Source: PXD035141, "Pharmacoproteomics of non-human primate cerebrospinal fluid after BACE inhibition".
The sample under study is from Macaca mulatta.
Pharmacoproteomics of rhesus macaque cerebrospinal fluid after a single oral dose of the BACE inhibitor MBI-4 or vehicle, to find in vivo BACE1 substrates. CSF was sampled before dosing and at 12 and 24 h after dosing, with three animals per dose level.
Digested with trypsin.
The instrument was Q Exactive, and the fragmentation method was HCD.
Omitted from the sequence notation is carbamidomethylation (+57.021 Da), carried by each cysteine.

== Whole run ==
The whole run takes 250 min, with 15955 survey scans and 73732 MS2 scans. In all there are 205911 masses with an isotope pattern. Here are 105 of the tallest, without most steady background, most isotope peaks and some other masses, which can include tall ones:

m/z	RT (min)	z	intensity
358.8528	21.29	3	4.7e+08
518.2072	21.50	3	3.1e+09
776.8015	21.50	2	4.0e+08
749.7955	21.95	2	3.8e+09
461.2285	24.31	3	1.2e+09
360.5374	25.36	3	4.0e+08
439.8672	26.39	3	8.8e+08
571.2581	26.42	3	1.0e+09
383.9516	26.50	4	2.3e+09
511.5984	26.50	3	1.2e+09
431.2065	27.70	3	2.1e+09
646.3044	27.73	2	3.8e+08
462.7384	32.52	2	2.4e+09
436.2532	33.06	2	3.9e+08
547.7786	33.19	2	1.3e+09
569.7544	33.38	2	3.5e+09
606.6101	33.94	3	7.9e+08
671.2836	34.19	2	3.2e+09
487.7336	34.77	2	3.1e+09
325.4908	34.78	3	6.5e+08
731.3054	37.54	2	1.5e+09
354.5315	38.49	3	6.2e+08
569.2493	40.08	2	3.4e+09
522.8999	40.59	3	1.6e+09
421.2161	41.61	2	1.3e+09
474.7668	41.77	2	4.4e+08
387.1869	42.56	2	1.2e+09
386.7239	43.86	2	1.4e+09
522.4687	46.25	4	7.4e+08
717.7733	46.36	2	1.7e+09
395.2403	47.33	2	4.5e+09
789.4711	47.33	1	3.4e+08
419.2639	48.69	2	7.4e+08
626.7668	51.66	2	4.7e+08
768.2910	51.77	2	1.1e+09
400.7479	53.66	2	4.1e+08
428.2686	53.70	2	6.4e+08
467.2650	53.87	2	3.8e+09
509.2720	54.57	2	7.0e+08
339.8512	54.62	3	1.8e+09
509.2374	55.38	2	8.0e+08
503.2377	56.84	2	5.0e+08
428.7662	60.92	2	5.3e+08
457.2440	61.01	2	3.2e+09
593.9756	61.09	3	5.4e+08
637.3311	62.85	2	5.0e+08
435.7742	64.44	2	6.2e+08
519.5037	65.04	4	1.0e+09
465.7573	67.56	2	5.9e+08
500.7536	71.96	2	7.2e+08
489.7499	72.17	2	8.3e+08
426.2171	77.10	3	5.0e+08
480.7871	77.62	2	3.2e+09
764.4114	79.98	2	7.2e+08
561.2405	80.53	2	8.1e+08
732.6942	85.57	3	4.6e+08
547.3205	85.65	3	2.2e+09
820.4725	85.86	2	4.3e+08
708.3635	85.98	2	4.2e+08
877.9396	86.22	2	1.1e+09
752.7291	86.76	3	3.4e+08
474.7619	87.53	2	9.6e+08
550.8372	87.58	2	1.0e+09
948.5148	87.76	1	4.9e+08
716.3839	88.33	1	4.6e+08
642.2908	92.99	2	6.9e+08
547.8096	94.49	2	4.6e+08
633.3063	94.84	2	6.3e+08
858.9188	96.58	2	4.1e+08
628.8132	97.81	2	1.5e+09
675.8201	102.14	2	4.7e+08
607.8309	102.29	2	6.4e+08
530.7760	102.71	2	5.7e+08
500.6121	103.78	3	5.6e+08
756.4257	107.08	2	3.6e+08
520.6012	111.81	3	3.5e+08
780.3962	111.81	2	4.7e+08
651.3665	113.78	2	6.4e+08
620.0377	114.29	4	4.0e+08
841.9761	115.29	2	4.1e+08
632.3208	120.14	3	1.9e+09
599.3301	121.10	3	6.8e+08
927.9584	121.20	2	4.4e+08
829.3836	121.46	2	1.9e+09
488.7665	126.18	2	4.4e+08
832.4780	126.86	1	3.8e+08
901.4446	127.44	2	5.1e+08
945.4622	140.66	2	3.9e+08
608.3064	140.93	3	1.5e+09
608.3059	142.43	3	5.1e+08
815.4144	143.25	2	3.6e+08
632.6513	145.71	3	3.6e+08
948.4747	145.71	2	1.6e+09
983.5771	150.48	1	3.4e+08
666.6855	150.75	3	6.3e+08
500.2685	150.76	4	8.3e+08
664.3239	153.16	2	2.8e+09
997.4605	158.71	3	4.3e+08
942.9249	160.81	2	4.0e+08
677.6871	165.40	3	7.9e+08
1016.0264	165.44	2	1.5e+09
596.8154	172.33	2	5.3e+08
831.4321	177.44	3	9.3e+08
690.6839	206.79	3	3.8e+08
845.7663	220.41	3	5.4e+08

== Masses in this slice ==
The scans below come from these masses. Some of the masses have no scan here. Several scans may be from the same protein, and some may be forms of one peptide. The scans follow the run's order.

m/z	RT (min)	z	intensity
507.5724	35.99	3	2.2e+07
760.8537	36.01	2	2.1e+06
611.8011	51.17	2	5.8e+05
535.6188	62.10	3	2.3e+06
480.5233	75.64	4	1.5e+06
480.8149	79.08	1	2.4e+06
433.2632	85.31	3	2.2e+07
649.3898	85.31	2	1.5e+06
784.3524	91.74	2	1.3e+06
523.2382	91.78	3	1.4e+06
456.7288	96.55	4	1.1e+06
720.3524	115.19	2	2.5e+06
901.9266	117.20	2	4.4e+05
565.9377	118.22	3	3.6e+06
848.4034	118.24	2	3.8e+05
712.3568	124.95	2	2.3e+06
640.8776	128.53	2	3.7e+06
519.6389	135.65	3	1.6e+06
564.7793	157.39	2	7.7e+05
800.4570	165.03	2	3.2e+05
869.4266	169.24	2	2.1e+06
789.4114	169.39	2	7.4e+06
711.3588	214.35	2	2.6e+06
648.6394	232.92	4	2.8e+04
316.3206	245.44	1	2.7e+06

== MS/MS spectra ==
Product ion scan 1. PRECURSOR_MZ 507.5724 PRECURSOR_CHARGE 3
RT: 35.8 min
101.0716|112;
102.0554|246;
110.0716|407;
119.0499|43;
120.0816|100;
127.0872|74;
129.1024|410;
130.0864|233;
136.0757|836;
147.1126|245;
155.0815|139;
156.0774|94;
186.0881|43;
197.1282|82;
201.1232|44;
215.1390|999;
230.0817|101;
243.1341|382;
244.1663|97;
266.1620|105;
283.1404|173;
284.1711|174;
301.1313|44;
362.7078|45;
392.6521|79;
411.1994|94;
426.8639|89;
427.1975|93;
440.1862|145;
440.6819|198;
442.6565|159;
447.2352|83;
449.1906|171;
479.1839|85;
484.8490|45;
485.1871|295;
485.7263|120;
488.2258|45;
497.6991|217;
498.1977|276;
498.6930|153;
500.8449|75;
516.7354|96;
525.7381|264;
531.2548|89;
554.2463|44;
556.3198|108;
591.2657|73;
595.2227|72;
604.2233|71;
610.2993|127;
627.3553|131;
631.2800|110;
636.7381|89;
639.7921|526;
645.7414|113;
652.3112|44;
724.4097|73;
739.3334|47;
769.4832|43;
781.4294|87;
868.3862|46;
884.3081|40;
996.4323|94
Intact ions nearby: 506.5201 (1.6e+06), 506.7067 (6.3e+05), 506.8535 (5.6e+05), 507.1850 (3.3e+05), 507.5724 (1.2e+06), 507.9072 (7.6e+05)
Candidates:
1) LEPGQQEEYYHK (0.99)
Peak labels: imm. Q = 101.0716; imm. E = 102.0554; imm. H = 110.0716; internal PG-CO = 127.0872; y1-H2O+ = 129.1024; y1-NH3+ = 130.0864; imm. Y = 136.0757; y1+ = 147.1126; internal PG = 155.0815; internal GQ = 186.0881; a2+ = 215.1390; b2+ = 243.1341; y2-H2O+ = 266.1620; internal PGQ = 283.1404; y2+ = 284.1711; internal YH = 301.1313; internal PGQQ = 411.1994; y10+++ = 426.8639; y10+++ 13C = 427.1975; y3+ = 447.2352; y8-NH3++ = 554.2463; y9++ = 591.2657; y4+ = 610.2993; y10-NH3++ = 631.2800; y10++ = 639.7921; y6+ = 868.3862

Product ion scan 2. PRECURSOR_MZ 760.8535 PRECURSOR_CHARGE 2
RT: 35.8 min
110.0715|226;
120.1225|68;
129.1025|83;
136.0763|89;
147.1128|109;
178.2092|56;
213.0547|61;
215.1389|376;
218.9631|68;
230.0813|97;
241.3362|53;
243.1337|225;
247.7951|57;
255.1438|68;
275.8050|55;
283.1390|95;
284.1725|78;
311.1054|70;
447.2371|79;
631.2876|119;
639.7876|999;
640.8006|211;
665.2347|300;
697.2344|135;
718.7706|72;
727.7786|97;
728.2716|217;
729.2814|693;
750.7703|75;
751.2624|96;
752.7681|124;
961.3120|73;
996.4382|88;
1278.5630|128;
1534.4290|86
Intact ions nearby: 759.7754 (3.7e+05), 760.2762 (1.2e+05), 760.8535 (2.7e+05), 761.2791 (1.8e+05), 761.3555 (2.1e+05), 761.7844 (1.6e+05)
The same neutral mass as scan 1, at another charge and at about the same time. Shared peaks include scan 1's b2+, y1+, y2+, y3+ and y10++.
Candidates:
1) LEPGQQEEYYHK (0.90)
Peak labels: imm. H = 110.0715; y1-H2O+ = 129.1025; imm. Y = 136.0763; y1+ = 147.1128; a2+ = 215.1389; b2+ = 243.1337; internal PGQ = 283.1390; y2+ = 284.1725; y3+ = 447.2371; y10-NH3++ = 631.2876; y10++ = 639.7876; y7+ = 996.4382; y10+ = 1278.5630

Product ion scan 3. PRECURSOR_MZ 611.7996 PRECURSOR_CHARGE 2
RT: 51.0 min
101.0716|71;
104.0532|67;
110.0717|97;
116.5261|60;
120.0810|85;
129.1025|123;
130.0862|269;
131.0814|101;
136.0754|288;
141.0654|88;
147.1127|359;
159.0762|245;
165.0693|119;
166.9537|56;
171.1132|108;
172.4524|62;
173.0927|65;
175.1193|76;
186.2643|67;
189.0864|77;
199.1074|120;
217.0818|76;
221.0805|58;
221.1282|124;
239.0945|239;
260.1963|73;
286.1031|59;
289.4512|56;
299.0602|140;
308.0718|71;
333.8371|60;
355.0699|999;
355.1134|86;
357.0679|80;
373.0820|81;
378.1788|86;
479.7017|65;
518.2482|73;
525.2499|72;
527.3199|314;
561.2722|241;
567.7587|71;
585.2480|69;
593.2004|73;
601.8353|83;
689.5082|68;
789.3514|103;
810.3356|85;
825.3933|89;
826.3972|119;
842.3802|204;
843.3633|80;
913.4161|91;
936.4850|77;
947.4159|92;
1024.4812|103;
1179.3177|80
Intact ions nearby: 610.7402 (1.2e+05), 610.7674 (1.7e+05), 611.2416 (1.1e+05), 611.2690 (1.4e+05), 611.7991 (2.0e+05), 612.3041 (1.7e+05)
Candidates:
1) TPAQYDASELK (0.70)
2) another sequence or form (0.30)
Peak labels: imm. Q = 101.0716; y1-H2O+ = 129.1025; y1-NH3+ = 130.0862; imm. Y = 136.0754; y1+ = 147.1127; a2+ = 171.1132; b2+ = 199.1074; y2+ = 260.1963; b5+ = 561.2722; y7+ = 825.3933; y9+ = 1024.4812

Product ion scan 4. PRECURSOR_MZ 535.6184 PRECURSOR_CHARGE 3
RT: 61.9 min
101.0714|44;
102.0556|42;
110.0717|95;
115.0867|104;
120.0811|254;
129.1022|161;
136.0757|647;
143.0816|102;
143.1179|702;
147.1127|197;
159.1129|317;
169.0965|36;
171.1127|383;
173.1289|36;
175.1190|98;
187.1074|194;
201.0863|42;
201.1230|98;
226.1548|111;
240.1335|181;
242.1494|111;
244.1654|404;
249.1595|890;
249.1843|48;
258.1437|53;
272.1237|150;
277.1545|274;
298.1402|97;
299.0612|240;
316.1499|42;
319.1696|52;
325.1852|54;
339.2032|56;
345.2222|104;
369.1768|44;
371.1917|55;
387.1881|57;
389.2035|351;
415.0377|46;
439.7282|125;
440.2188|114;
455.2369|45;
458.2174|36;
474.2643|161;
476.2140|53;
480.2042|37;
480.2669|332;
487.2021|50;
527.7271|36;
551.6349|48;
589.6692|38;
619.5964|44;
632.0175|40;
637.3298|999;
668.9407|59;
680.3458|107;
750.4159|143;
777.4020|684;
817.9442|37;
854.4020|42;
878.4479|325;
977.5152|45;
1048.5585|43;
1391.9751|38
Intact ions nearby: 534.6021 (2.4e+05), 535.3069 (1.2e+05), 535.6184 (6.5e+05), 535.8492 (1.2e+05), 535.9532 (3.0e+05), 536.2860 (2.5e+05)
Candidates:
1) AVSVEAAVTPAEPHAR (0.99)
Peak labels: imm. E = 102.0556; imm. H = 110.0717; a2+ = 143.1179; b2+ = 171.1127; y1+ = 175.1190; b3-H2O+ = 240.1335; internal AAV = 242.1494; b3+ = 258.1437; internal EAA = 272.1237; internal PAE = 298.1402; internal SVE = 316.1499; b4-H2O+ = 339.2032; internal VEAA = 371.1917; internal SVEA = 387.1881; y7++ = 389.2035; y8++ = 439.7282; y4+ = 480.2669; y6+ = 680.3458; y7+ = 777.4020; y8+ = 878.4479; y9+ = 977.5152; y10+ = 1048.5585

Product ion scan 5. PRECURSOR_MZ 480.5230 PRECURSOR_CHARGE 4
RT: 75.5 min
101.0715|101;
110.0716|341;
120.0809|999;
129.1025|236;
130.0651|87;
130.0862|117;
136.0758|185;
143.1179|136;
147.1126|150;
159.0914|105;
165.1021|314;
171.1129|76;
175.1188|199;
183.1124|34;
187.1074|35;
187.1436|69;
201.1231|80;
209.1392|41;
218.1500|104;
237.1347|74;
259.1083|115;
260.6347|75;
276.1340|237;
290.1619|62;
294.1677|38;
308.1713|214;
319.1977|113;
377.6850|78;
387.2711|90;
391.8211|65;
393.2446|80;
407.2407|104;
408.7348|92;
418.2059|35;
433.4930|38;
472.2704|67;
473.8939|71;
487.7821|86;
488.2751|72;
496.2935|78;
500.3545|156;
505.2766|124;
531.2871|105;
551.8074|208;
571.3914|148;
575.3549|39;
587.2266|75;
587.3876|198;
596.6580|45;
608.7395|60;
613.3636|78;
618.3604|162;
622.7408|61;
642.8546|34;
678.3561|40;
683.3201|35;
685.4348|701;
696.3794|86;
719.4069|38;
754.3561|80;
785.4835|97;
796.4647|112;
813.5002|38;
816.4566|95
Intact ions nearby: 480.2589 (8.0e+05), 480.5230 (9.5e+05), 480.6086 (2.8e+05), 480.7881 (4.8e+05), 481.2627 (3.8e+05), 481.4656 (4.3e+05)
Candidates:
1) GLHVTAARPAQPTLWTAK at M+1 (0.99)
Peak labels: imm. Q = 101.0715; imm. H = 110.0716; y1-H2O+ = 129.1025; y1-NH3+ = 130.0862; a2+ = 143.1179; y1+ = 147.1126; imm. W = 159.0914; b2+ = 171.1129; y2-NH3+ = 201.1231; y2+ = 218.1500; b6++ = 290.1619; b3+ = 308.1713; y3+ = 319.1977; b4+ = 407.2407; y7++ = 408.7348; b10++ = 487.7821; y4+ = 505.2766; b11++ = 551.8074; y5+ = 618.3604; y6+ = 719.4069; y7+ = 816.4566

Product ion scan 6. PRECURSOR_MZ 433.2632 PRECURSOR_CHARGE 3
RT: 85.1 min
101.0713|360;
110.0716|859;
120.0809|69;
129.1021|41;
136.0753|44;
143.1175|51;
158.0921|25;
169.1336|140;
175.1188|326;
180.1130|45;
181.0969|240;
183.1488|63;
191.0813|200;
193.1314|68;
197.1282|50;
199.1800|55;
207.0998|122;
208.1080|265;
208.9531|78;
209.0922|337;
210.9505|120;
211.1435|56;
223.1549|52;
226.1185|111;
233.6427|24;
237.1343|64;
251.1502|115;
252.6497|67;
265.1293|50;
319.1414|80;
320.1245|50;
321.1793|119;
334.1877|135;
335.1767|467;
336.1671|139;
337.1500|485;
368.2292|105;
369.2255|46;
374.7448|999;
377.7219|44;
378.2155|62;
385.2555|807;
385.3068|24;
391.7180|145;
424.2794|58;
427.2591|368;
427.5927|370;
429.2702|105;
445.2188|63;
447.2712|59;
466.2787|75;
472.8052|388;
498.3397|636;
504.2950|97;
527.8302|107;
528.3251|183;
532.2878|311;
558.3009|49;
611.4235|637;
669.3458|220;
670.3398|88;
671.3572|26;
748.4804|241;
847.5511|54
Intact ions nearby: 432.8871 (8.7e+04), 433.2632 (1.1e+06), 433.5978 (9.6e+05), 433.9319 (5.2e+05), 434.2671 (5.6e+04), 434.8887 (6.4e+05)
Candidates:
1) QPQPVHLLPLR (0.99)
Peak labels: a1+ = 101.0713; imm. H = 110.0716; y1-NH3+ = 158.0921; internal PV-CO = 169.1336; y1+ = 175.1188; internal LP-CO = 183.1488; y3++ = 193.1314; internal PV = 197.1282; b2-H2O+ = 208.1080; b2-NH3+ = 209.0922; internal LP = 211.1435; internal HL-CO = 223.1549; b2+ = 226.1185; internal VH = 237.1343; internal HL = 251.1502; internal PVH = 334.1877; b6-H2O++ = 335.1767; b3-H2O+ = 336.1671; b3-NH3+ = 337.1500; y3-NH3+ = 368.2292; y6++ = 374.7448; y3+ = 385.2555; b7-H2O++ = 391.7180; y7++ = 424.2794; parent-H2O+++ = 427.2591; parent-H2O+++ 13C = 427.5927; internal PVHL = 447.2712; y8++ = 472.8052; y4+ = 498.3397; y9-NH3++ = 528.3251; b5-H2O+ = 532.2878; y5+ = 611.4235; b6-H2O+ = 669.3458; y6+ = 748.4804; y7+ = 847.5511

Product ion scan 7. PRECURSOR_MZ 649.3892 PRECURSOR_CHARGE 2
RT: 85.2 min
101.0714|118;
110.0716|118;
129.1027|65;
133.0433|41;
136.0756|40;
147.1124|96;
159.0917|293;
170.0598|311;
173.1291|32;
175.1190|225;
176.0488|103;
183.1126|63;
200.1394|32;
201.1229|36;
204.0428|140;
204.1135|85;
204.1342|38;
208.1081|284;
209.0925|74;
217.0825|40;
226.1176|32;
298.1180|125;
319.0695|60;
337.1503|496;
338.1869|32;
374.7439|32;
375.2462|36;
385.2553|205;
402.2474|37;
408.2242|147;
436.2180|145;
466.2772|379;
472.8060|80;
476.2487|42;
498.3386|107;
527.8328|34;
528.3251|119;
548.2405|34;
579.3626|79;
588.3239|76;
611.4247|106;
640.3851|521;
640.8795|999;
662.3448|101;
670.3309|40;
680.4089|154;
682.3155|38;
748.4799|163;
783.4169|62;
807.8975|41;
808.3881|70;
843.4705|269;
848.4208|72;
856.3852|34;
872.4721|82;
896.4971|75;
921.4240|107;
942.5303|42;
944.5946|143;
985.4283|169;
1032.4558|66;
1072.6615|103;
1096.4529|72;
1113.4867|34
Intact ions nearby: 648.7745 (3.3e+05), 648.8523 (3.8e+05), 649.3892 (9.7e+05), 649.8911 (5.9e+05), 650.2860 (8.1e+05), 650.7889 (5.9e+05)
The same neutral mass as scan 6, in a different charge state and at about the same time. Shared peaks include scan 6's b2+, y1+, y3+, y4+, y5+, y6+, y6++ and y8++.
Candidates:
1) QPQPVHLLPLR (0.99)
Peak labels: a1+ = 101.0714; imm. H = 110.0716; y1+ = 175.1190; b2-H2O+ = 208.1081; b2-NH3+ = 209.0925; b2+ = 226.1176; b3-NH3+ = 337.1503; y6++ = 374.7439; y3+ = 385.2553; y8++ = 472.8060; y4+ = 498.3386; y9-NH3++ = 528.3251; y5+ = 611.4247; parent-H2O++ = 640.3851; parent-NH3++ = 640.8795; b6-NH3+ = 670.3309; y6+ = 748.4799; b7-NH3+ = 783.4169; b8-NH3+ = 896.4971; y8+ = 944.5946; y9+ = 1072.6615

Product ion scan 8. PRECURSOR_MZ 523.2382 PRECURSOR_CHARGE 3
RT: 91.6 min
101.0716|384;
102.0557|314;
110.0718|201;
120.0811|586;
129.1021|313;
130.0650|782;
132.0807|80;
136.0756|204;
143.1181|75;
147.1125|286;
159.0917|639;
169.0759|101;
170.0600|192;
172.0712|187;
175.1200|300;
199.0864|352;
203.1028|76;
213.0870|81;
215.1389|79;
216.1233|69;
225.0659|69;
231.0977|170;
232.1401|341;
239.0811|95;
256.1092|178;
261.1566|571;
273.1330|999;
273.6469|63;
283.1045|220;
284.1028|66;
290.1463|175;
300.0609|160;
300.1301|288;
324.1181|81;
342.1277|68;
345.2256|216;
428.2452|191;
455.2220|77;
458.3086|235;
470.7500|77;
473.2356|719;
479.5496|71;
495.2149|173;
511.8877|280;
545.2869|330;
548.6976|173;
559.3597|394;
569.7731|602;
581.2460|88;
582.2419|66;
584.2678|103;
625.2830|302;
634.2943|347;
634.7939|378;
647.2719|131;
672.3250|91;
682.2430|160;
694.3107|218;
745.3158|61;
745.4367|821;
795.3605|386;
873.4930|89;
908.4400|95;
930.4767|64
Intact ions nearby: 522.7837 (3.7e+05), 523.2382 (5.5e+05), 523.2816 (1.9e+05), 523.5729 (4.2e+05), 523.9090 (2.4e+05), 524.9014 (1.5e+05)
Candidates:
1) NWETEITAQPDGGK plus a sodium ion in place of a proton (+21.982 Da), site not determined (0.90)
Peak labels: imm. Q = 101.0716; imm. E = 102.0557; y1-H2O+ = 129.1021; y1+ = 147.1125; imm. W = 159.0917; y3+ = 261.1566; a2+ = 273.1330; b2-NH3+ = 284.1028; y5+ = 495.2149; y11++ = 569.7731; y12-H2O++ = 625.2830; y12++ = 634.2943; y12++ 13C = 634.7939; y7+ = 694.3107; y8+ = 795.3605; y9+ = 908.4400

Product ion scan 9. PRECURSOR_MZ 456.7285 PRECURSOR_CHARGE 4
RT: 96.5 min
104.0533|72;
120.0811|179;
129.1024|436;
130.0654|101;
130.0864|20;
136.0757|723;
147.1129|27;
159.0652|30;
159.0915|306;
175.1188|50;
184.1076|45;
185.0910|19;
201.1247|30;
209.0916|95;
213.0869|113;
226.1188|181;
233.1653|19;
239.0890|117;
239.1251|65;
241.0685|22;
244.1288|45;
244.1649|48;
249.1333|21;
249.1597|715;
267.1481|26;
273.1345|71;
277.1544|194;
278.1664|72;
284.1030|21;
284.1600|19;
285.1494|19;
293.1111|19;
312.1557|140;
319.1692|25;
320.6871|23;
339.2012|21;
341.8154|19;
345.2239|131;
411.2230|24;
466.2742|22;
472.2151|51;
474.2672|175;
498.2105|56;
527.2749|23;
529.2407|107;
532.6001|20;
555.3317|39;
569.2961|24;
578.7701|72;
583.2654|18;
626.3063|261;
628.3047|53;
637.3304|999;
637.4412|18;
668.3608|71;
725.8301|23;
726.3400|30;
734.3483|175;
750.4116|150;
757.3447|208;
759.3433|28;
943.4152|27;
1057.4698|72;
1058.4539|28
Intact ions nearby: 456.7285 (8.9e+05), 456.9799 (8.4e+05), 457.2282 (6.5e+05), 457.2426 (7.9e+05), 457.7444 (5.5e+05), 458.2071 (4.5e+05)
Candidates:
1) LDKPDVVNWMCYRK (0.99)
Peak labels: imm. M = 104.0533; y1-H2O+ = 129.1024; y1-NH3+ = 130.0864; imm. Y = 136.0757; y1+ = 147.1129; imm. W = 159.0915; a2+ = 201.1247; b5++ = 285.1494; internal PDV = 312.1557; b3-H2O+ = 339.2012; internal PDVV = 411.2230; y3+ = 466.2742; y6++ = 472.2151; y7++ = 529.2407; y12+++ = 532.6001; b5+ = 569.2961; y8++ = 578.7701; y4+ = 626.3063; y9++ = 628.3047; b6+ = 668.3608; y11-NH3++ = 725.8301; y11++ = 734.3483; b7-NH3+ = 750.4116; y5+ = 757.3447; y6+ = 943.4152; y7+ = 1057.4698

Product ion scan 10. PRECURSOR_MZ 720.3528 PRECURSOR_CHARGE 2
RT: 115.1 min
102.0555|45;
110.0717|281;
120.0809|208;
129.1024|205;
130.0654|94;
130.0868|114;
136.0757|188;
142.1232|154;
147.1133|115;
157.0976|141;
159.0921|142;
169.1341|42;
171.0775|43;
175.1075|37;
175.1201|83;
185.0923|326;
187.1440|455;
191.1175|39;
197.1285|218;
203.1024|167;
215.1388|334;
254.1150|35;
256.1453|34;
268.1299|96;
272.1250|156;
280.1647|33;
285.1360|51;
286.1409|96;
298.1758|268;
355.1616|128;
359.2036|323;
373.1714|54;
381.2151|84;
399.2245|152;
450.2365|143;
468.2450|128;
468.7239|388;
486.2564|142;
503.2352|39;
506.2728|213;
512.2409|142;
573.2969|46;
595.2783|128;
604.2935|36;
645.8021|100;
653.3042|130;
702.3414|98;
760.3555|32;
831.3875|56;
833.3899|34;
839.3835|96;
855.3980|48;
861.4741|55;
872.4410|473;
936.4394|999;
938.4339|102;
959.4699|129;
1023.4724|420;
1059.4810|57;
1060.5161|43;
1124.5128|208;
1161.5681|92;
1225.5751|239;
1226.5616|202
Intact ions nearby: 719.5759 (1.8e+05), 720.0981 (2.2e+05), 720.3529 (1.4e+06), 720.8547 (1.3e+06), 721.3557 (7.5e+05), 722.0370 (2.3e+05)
Candidates:
1) ITTTSPWM(ox)FPSR (0.99)
Peak labels: imm. F = 120.0809; internal SP-CO = 157.0976; imm. W = 159.0921; internal TT-CO = 175.1075; y1+ = 175.1201; internal SP = 185.0923; a2+ = 187.1440; b2-H2O+ = 197.1285; internal TT = 203.1024; b2+ = 215.1388; internal TSP-H2O = 268.1299; internal TSP = 286.1409; b3-H2O+ = 298.1758; y3+ = 359.2036; b4-H2O+ = 399.2245; y7++ = 468.7239; b5-H2O+ = 486.2564; y8-H2O++ = 503.2352; y4+ = 506.2728; y8++ = 512.2409; y5+ = 653.3042; y6+ = 839.3835; y7-CH4SO+ = 872.4410; y7+ = 936.4394; y8-CH4SO+ = 959.4699; y8+ = 1023.4724; y9-CH4SO+ = 1060.5161; y9+ = 1124.5128; y10-CH4SO+ = 1161.5681; y10+ = 1225.5751

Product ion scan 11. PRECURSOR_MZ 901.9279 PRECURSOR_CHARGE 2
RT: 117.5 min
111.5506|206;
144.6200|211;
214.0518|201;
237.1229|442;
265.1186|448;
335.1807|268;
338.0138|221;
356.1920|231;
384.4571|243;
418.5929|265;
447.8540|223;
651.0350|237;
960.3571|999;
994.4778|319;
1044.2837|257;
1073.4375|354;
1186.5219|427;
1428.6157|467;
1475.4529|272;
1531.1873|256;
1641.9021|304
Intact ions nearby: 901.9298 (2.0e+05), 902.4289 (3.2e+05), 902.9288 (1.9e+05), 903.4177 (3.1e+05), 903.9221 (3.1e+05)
Candidates: none found

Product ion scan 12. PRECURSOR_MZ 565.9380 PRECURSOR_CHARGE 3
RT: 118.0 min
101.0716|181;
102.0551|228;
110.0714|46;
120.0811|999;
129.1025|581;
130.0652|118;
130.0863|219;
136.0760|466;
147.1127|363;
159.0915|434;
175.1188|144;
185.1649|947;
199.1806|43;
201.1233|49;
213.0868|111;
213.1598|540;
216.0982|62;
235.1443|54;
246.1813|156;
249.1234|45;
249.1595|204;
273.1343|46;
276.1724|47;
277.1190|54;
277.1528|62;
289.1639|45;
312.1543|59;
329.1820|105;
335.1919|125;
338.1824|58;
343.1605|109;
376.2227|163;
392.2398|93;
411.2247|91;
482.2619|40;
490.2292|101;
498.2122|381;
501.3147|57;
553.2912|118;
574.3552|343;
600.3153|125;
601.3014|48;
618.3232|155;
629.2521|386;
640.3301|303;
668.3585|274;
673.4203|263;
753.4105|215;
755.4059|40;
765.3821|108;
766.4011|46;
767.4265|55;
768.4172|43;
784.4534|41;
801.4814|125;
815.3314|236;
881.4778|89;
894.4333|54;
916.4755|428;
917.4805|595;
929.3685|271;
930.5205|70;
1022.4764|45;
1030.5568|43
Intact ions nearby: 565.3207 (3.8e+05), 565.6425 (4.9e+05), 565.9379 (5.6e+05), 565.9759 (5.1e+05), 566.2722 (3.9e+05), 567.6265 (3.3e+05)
Against scan 9, this peptide measures about 128.09 Da lighter. Recurring here: scan 9's b6+. Moved by the same mass: scan 9's y3+ to 338.1824 (y2+ here), y4+ to 498.2122 (y3+ here), y5+ to 629.2521 (y4+ here), y6+ to 815.3314 (y5+ here), y7+ to 929.3685 (y6+ here).
Candidates:
1) LDKPDVVNWMCYR (0.99)
Peak labels: imm. Y = 136.0760; imm. W = 159.0915; y1+ = 175.1188; a2+ = 201.1233; internal PDV = 312.1543; y2+ = 338.1824; internal PDVV = 411.2247; y3+ = 498.2122; y4+ = 629.2521; b6+ = 668.3585; b7+ = 767.4265; y5+ = 815.3314; b8+ = 881.4778; y6+ = 929.3685
Probable second peptide in the scan: KFPSGTFEQVSQLVK [z=3] - y1+ = 147.1127; y2+ = 246.1813; b2+ = 276.1724; y5+ = 574.3552; b6+ = 618.3232; y6+ = 673.4203; y7+ = 801.4814; b8+ = 894.4333; y8+ = 930.5205

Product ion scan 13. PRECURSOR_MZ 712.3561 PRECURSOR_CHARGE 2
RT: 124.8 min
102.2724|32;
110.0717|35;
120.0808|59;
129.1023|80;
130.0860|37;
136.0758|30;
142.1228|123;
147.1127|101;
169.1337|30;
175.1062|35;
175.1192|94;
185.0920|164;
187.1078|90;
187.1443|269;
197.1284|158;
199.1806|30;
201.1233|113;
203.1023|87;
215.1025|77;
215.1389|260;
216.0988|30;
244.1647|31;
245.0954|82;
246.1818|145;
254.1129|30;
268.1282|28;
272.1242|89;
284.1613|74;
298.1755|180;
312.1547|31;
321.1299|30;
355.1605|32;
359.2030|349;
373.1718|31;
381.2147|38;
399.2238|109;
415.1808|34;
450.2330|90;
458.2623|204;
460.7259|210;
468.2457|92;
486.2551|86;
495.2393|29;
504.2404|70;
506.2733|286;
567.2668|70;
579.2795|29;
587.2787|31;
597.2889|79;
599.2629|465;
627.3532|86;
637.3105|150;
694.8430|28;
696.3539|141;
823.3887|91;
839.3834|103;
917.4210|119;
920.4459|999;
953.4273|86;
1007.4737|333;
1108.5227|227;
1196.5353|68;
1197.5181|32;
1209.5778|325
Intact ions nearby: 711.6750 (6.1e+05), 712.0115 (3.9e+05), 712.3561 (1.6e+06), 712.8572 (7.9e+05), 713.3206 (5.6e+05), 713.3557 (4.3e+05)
Relative to scan 10, this peptide measures about 15.99 Da lighter. Recurring here: that scan's b2+, y1+, y3+ and y4+. Moved by the same mass, divided by the ion's charge: that scan's y5+ to 637.3105, y6+ to 823.3887, y7+ to 920.4459, y7++ to 460.7259, y8+ to 1007.4737.
Candidates:
1) ITTTSPWMFPSR (0.99)
Peak labels: imm. F = 120.0808; internal TT-CO = 175.1062; y1+ = 175.1192; internal SP = 185.0920; a2+ = 187.1443; b2-H2O+ = 197.1284; internal TT = 203.1023; b2+ = 215.1389; b3-H2O+ = 298.1755; y3+ = 359.2030; b4-H2O+ = 399.2238; internal PWM = 415.1808; y7++ = 460.7259; b5-H2O+ = 486.2551; y8-H2O++ = 495.2393; y8++ = 504.2404; y4+ = 506.2733; y5+ = 637.3105; y6+ = 823.3887; y7+ = 920.4459; y8+ = 1007.4737; y9+ = 1108.5227; y10+ = 1209.5778

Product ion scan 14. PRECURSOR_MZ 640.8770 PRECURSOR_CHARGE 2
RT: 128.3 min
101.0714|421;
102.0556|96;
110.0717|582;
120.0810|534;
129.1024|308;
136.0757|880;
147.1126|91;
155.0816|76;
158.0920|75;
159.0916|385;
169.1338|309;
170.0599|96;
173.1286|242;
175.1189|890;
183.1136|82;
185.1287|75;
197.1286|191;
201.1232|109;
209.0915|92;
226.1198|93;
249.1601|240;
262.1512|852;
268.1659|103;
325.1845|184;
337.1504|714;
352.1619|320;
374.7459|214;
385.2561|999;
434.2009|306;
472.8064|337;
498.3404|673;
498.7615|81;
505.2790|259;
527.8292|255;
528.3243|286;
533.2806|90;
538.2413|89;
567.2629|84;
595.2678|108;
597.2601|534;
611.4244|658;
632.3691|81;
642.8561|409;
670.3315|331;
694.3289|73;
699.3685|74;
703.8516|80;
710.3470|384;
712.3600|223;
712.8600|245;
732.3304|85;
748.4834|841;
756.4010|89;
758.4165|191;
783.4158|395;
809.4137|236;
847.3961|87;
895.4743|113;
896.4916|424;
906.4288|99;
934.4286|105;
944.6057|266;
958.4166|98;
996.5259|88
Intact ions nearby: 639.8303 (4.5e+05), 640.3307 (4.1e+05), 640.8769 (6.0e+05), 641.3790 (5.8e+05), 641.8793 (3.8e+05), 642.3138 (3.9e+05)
Relative to scan 7, the neutral mass is about 17.02 Da lighter. The peaks in common include scan 7's y1+, y3+, y4+, y5+, y6+, y6++, y8+ and y8++. Moved by the same mass: that scan's b2+ to 209.0915.
Candidates:
1) (pyro)-QPQPVHLLPLR (0.99)
Peak labels: imm. Q = 101.0714; imm. H = 110.0717; y1-NH3+ = 158.0920; internal PV-CO = 169.1338; y1+ = 175.1189; internal PV = 197.1286; b2+ = 209.0915; internal PQ = 226.1198; internal QPV = 325.1845; b3+ = 337.1504; y6++ = 374.7459; y3+ = 385.2561; b4+ = 434.2009; y8++ = 472.8064; y4+ = 498.3404; y9-NH3++ = 528.3243; y5+ = 611.4244; parent-NH3++ = 632.3691; b6+ = 670.3315; y6+ = 748.4834; b7+ = 783.4158; b8+ = 896.4916; y8+ = 944.6057

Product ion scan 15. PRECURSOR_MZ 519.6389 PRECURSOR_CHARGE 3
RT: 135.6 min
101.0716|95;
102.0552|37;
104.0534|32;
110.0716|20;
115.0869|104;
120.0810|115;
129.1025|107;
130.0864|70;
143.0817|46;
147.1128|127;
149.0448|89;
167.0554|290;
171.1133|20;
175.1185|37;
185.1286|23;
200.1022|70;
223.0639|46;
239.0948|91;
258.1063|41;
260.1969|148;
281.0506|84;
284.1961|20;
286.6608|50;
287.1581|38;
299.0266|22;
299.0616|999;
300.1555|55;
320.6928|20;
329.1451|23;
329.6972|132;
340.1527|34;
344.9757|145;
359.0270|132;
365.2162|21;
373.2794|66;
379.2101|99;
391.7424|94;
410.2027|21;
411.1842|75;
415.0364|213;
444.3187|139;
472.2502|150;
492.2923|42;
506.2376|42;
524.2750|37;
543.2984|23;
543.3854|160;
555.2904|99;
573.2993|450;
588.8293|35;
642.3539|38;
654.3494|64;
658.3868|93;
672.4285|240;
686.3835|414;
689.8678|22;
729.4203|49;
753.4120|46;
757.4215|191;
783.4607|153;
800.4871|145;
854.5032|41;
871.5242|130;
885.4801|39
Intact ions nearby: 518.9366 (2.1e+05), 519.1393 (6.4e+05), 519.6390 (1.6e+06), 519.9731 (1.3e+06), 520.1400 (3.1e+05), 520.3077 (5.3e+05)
Candidates:
1) SRLDTLAQEVALLK (0.99)
Peak labels: imm. Q = 101.0716; imm. E = 102.0552; y1-H2O+ = 129.1025; y1-NH3+ = 130.0864; y1+ = 147.1128; internal VA = 171.1133; internal LA = 185.1286; internal AQ = 200.1022; internal QE = 258.1063; y2+ = 260.1969; internal VAL = 284.1961; internal EVA = 300.1555; internal AQE = 329.1451; y3+ = 373.2794; b7++ = 379.2101; y7-H2O++ = 391.7424; y4+ = 444.3187; b4+ = 472.2502; y5+ = 543.3854; b5-H2O+ = 555.2904; b5+ = 573.2993; a6+ = 658.3868; y6+ = 672.4285; b6+ = 686.3835; a7+ = 729.4203; b7+ = 757.4215; y7-NH3+ = 783.4607; y7+ = 800.4871; y8-NH3+ = 854.5032; y8+ = 871.5242; b8+ = 885.4801

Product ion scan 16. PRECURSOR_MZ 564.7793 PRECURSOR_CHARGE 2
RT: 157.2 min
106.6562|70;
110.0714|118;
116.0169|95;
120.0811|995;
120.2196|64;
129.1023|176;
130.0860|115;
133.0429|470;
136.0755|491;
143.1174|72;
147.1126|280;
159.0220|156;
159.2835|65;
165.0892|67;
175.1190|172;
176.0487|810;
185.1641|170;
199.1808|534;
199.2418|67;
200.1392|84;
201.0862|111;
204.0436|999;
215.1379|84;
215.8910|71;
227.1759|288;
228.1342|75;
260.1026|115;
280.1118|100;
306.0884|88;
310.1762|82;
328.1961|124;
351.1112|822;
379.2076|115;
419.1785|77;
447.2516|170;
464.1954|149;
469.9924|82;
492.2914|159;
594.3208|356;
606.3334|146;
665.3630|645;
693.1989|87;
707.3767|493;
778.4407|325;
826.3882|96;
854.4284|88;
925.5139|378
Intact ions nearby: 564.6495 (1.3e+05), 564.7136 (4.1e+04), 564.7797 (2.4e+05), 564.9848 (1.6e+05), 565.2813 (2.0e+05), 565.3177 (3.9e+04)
Candidates:
1) (carb)-CFLAFTQAK (0.90)
Peak labels: imm. F = 120.0811; y1-H2O+ = 129.1023; y1-NH3+ = 130.0860; imm. C(cam) = 133.0429; y1+ = 147.1126; a1+ = 176.0487; y2-H2O+ = 200.1392; b1+ = 204.0436; y3-H2O+ = 328.1961; b2+ = 351.1112; y4+ = 447.2516; b3+ = 464.1954; y5+ = 594.3208; y6+ = 665.3630; y7+ = 778.4407; y8+ = 925.5139

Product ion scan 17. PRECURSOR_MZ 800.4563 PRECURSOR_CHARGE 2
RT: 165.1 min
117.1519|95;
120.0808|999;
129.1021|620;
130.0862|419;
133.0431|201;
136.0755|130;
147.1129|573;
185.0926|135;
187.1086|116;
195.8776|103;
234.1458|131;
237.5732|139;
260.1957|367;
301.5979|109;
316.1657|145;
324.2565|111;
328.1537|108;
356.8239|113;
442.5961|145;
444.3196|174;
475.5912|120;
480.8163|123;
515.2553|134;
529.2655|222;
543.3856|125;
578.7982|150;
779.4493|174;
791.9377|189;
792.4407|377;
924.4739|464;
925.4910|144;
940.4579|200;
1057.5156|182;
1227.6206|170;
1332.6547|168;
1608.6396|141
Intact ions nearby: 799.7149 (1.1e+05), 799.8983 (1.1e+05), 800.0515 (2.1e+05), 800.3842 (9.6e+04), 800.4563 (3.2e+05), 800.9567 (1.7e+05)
Candidates:
1) (carb)-SRLDTLAQEVALLK (0.30)
2) another sequence or form (0.70)
Peak labels: y1-H2O+ = 129.1021; y1-NH3+ = 130.0862; y1+ = 147.1129; y2+ = 260.1957; y4+ = 444.3196; b4+ = 515.2553; b9++ = 529.2655; y5+ = 543.3856; b10++ = 578.7982; parent-NH3++ = 791.9377; b9+ = 1057.5156; b11+ = 1227.6206

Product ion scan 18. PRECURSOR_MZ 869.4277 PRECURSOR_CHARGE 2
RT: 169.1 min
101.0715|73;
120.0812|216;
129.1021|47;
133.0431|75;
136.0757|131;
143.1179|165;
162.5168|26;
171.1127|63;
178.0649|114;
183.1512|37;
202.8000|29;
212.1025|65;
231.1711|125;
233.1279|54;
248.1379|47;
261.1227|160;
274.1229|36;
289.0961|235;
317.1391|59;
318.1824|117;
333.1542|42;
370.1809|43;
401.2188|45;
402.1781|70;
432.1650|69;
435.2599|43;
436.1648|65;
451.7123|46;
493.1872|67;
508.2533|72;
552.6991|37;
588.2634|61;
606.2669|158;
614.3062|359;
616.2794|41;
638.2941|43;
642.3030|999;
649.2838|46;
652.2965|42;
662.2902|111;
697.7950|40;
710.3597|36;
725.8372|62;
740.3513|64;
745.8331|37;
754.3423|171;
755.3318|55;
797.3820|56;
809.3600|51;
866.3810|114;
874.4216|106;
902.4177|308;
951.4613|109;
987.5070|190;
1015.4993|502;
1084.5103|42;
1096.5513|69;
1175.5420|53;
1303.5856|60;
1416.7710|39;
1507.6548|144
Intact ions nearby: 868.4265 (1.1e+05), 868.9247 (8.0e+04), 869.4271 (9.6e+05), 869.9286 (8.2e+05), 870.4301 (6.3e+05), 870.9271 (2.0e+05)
Candidates:
1) CRDPLPYICQFGIV (0.99)
Peak labels: imm. Q = 101.0715; imm. F = 120.0812; a1+ = 133.0431; imm. Y = 136.0757; internal GI-CO = 143.1179; internal GI = 171.1127; y2+ = 231.1711; internal PY-CO = 233.1279; internal PY = 261.1227; internal IC = 274.1229; internal CQ = 289.0961; b2+ = 317.1391; internal FGI = 318.1824; internal QFG = 333.1542; internal ICQ = 402.1781; b3+ = 432.1650; y4+ = 435.2599; internal CQF = 436.1648; b7++ = 451.7123; internal CQFG = 493.1872; b8++ = 508.2533; b9++ = 588.2634; a5+ = 614.3062; b5+ = 642.3030; b10++ = 652.2965; b11++ = 725.8372; b12-NH3++ = 745.8331; b12++ = 754.3423; internal PYICQF = 809.3600; a7+ = 874.4216; b7+ = 902.4177; a8+ = 987.5070; b8+ = 1015.4993; y9+ = 1096.5513; b9+ = 1175.5420; b10+ = 1303.5856

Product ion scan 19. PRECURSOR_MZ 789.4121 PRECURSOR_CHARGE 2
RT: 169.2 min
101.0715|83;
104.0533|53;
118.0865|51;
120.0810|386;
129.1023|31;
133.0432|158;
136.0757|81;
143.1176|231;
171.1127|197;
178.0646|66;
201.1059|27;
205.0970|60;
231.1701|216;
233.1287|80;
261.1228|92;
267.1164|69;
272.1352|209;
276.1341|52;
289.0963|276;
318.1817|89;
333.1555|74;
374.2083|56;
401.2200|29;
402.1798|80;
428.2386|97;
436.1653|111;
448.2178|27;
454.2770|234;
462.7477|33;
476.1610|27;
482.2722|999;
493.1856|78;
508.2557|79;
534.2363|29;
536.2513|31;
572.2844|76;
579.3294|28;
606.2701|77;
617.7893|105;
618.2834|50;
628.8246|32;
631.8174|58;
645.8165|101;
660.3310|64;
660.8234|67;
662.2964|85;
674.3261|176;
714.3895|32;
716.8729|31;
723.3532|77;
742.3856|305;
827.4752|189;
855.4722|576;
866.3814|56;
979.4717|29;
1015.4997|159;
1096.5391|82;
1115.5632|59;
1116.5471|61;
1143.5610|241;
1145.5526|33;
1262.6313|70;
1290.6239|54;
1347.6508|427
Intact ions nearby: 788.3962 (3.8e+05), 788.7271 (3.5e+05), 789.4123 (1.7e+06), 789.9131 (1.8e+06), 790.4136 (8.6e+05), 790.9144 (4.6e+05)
Relative to scan 18, the neutral mass is about 160.03 Da lighter. Recurring here: that scan's y2+ and y9+. Moved by the same mass, divided by the ion's charge: that scan's b3+ to 272.1352 (b2+ here), b5+ to 482.2722 (b4+ here), b7+ to 742.3856 (b6+ here), b8+ to 855.4722 (b7+ here), b8++ to 428.2386 (b7++ here).
Candidates:
1) RDPLPYICQFGIV (0.99)
Peak labels: imm. Q = 101.0715; y1+ = 118.0865; imm. F = 120.0810; imm. C(cam) = 133.0432; imm. Y = 136.0757; internal GI-CO = 143.1176; internal GI = 171.1127; internal FG = 205.0970; y2+ = 231.1701; internal PY-CO = 233.1287; internal PY = 261.1228; b2+ = 272.1352; internal QF = 276.1341; internal CQ = 289.0963; internal FGI = 318.1817; internal QFG = 333.1555; internal LPY = 374.2083; internal ICQ = 402.1798; b7++ = 428.2386; internal CQF = 436.1653; a4+ = 454.2770; b4+ = 482.2722; internal CQFG = 493.1856; b8++ = 508.2557; internal PYIC = 534.2363; b9++ = 572.2844; b5+ = 579.3294; b10++ = 645.8165; internal PYICQ = 662.2964; b11++ = 674.3261; a6+ = 714.3895; y6+ = 723.3532; b6+ = 742.3856; a7+ = 827.4752; b7+ = 855.4722; b8+ = 1015.4997; y9+ = 1096.5391; a9+ = 1115.5632; b9+ = 1143.5610; a10+ = 1262.6313; b10+ = 1290.6239; b11+ = 1347.6508

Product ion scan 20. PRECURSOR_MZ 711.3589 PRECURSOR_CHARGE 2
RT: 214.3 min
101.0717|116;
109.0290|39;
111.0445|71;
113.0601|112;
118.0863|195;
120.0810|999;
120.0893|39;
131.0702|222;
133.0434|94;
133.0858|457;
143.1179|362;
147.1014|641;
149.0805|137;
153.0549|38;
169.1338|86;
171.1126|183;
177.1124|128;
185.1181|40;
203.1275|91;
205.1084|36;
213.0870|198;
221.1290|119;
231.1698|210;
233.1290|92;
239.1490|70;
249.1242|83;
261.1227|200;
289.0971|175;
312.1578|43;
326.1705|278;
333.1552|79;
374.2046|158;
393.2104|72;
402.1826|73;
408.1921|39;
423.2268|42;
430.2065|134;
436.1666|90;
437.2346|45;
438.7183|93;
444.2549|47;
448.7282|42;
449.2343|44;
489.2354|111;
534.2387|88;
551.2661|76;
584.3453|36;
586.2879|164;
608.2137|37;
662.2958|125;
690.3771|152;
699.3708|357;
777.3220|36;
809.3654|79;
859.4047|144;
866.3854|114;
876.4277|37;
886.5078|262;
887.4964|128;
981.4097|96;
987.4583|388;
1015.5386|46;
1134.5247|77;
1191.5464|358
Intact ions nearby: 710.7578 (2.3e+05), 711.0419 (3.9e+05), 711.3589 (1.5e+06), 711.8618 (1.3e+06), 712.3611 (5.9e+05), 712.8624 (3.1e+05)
Relative to scan 19, the neutral mass is about 156.11 Da lighter. Recurring here: scan 19's y1+ and y2+. Moved by the same mass: that scan's b4+ to 326.1705 (b3+ here), b5+ to 423.2268 (b4+ here), b6+ to 586.2879 (b5+ here), b7+ to 699.3708 (b6+ here), b8+ to 859.4047 (b7+ here).
Candidates:
1) DPLPYICQFGIV (0.98)
Peak labels: imm. Q = 101.0717; y1+ = 118.0863; imm. F = 120.0810; imm. C(cam) = 133.0434; b2+ = 213.0870; y2+ = 231.1698; b3+ = 326.1705; internal QFG = 333.1552; internal LPY = 374.2046; internal ICQ = 402.1826; b4+ = 423.2268; internal CQF = 436.1666; internal PYIC = 534.2387; internal PLPYI = 584.3453; b5+ = 586.2879; internal PYICQ = 662.2958; b6+ = 699.3708; internal PYICQF = 809.3654; b7+ = 859.4047; b8+ = 987.4583; b9+ = 1134.5247; b10+ = 1191.5464

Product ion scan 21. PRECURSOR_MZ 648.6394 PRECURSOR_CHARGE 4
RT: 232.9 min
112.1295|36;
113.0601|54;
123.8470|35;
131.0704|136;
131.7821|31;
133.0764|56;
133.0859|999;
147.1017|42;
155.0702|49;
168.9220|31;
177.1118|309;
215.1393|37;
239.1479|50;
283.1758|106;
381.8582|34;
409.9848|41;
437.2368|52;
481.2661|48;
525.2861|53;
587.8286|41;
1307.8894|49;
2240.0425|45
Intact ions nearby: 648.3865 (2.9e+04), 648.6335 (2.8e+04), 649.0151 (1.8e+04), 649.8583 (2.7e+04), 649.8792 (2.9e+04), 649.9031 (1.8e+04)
Candidates: unknown

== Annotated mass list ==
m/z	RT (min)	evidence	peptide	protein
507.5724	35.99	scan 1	LEPGQQEEYYHK	LCAT
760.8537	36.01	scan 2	LEPGQQEEYYHK	LCAT
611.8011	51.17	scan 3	TPAQYDASELK (uncertain)	ANXA2, if the peptide is right
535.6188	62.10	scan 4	AVSVEAAVTPAEPHAR	TMEM132A
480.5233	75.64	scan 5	GLHVTAARPAQPTLWTAK at M+1	TMEM132A
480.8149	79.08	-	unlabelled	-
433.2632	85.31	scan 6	QPQPVHLLPLR	LCAT
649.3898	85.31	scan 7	QPQPVHLLPLR	LCAT
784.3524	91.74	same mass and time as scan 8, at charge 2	NWETEITAQPDGGK plus a sodium ion in place of a proton (+21.982 Da), site not determined	CLEC3B
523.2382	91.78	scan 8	NWETEITAQPDGGK, carrying a sodium ion in place of a proton (+21.982 Da) at an undetermined site	CLEC3B
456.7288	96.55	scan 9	LDKPDVVNWMCYRK	LCAT
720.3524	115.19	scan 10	ITTTSPWM(ox)FPSR	LCAT
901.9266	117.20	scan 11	unlabelled	-
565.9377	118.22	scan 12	LDKPDVVNWMCYR	LCAT
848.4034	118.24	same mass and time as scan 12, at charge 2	LDKPDVVNWMCYR	LCAT
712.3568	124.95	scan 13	ITTTSPWMFPSR	LCAT
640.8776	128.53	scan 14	(pyro)-QPQPVHLLPLR	LCAT
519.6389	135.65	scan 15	SRLDTLAQEVALLK	CLEC3B
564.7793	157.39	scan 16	(carb)-CFLAFTQAK	CLEC3B
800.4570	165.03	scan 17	(carb)-SRLDTLAQEVALLK (only a guess)	CLEC3B, if the peptide is right
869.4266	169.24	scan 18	CRDPLPYICQFGIV	CLEC3B
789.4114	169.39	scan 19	RDPLPYICQFGIV	CLEC3B
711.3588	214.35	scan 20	DPLPYICQFGIV	CLEC3B
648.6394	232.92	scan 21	unlabelled	-
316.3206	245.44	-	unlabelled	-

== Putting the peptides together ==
- Scans 1, 2, 6, 7, 9, 10, 12, 13 and 14: 5 peptides of Phosphatidylcholine-sterol acyltransferase (LCAT, A0A5F7ZTF0). These scans cover residues 64-77, 203-214, 300-311 and 418-428 of its 471 residues.
- Scans 4 and 5: 2 peptides of Transmembrane protein 132A isoform b (TMEM132A, H9FWB8). These scans cover residues 125-140 and 295-312 of its 1023 residues.
- Scans 8, 15, 16, 18, 19 and 20: 6 peptides of C-type lectin domain family 3 member B (CLEC3B, F6T0W5). These scans cover residues 49-62, 81-89, 156-169 and 189-202 of its 202 residues. Scan 17 may belong here too.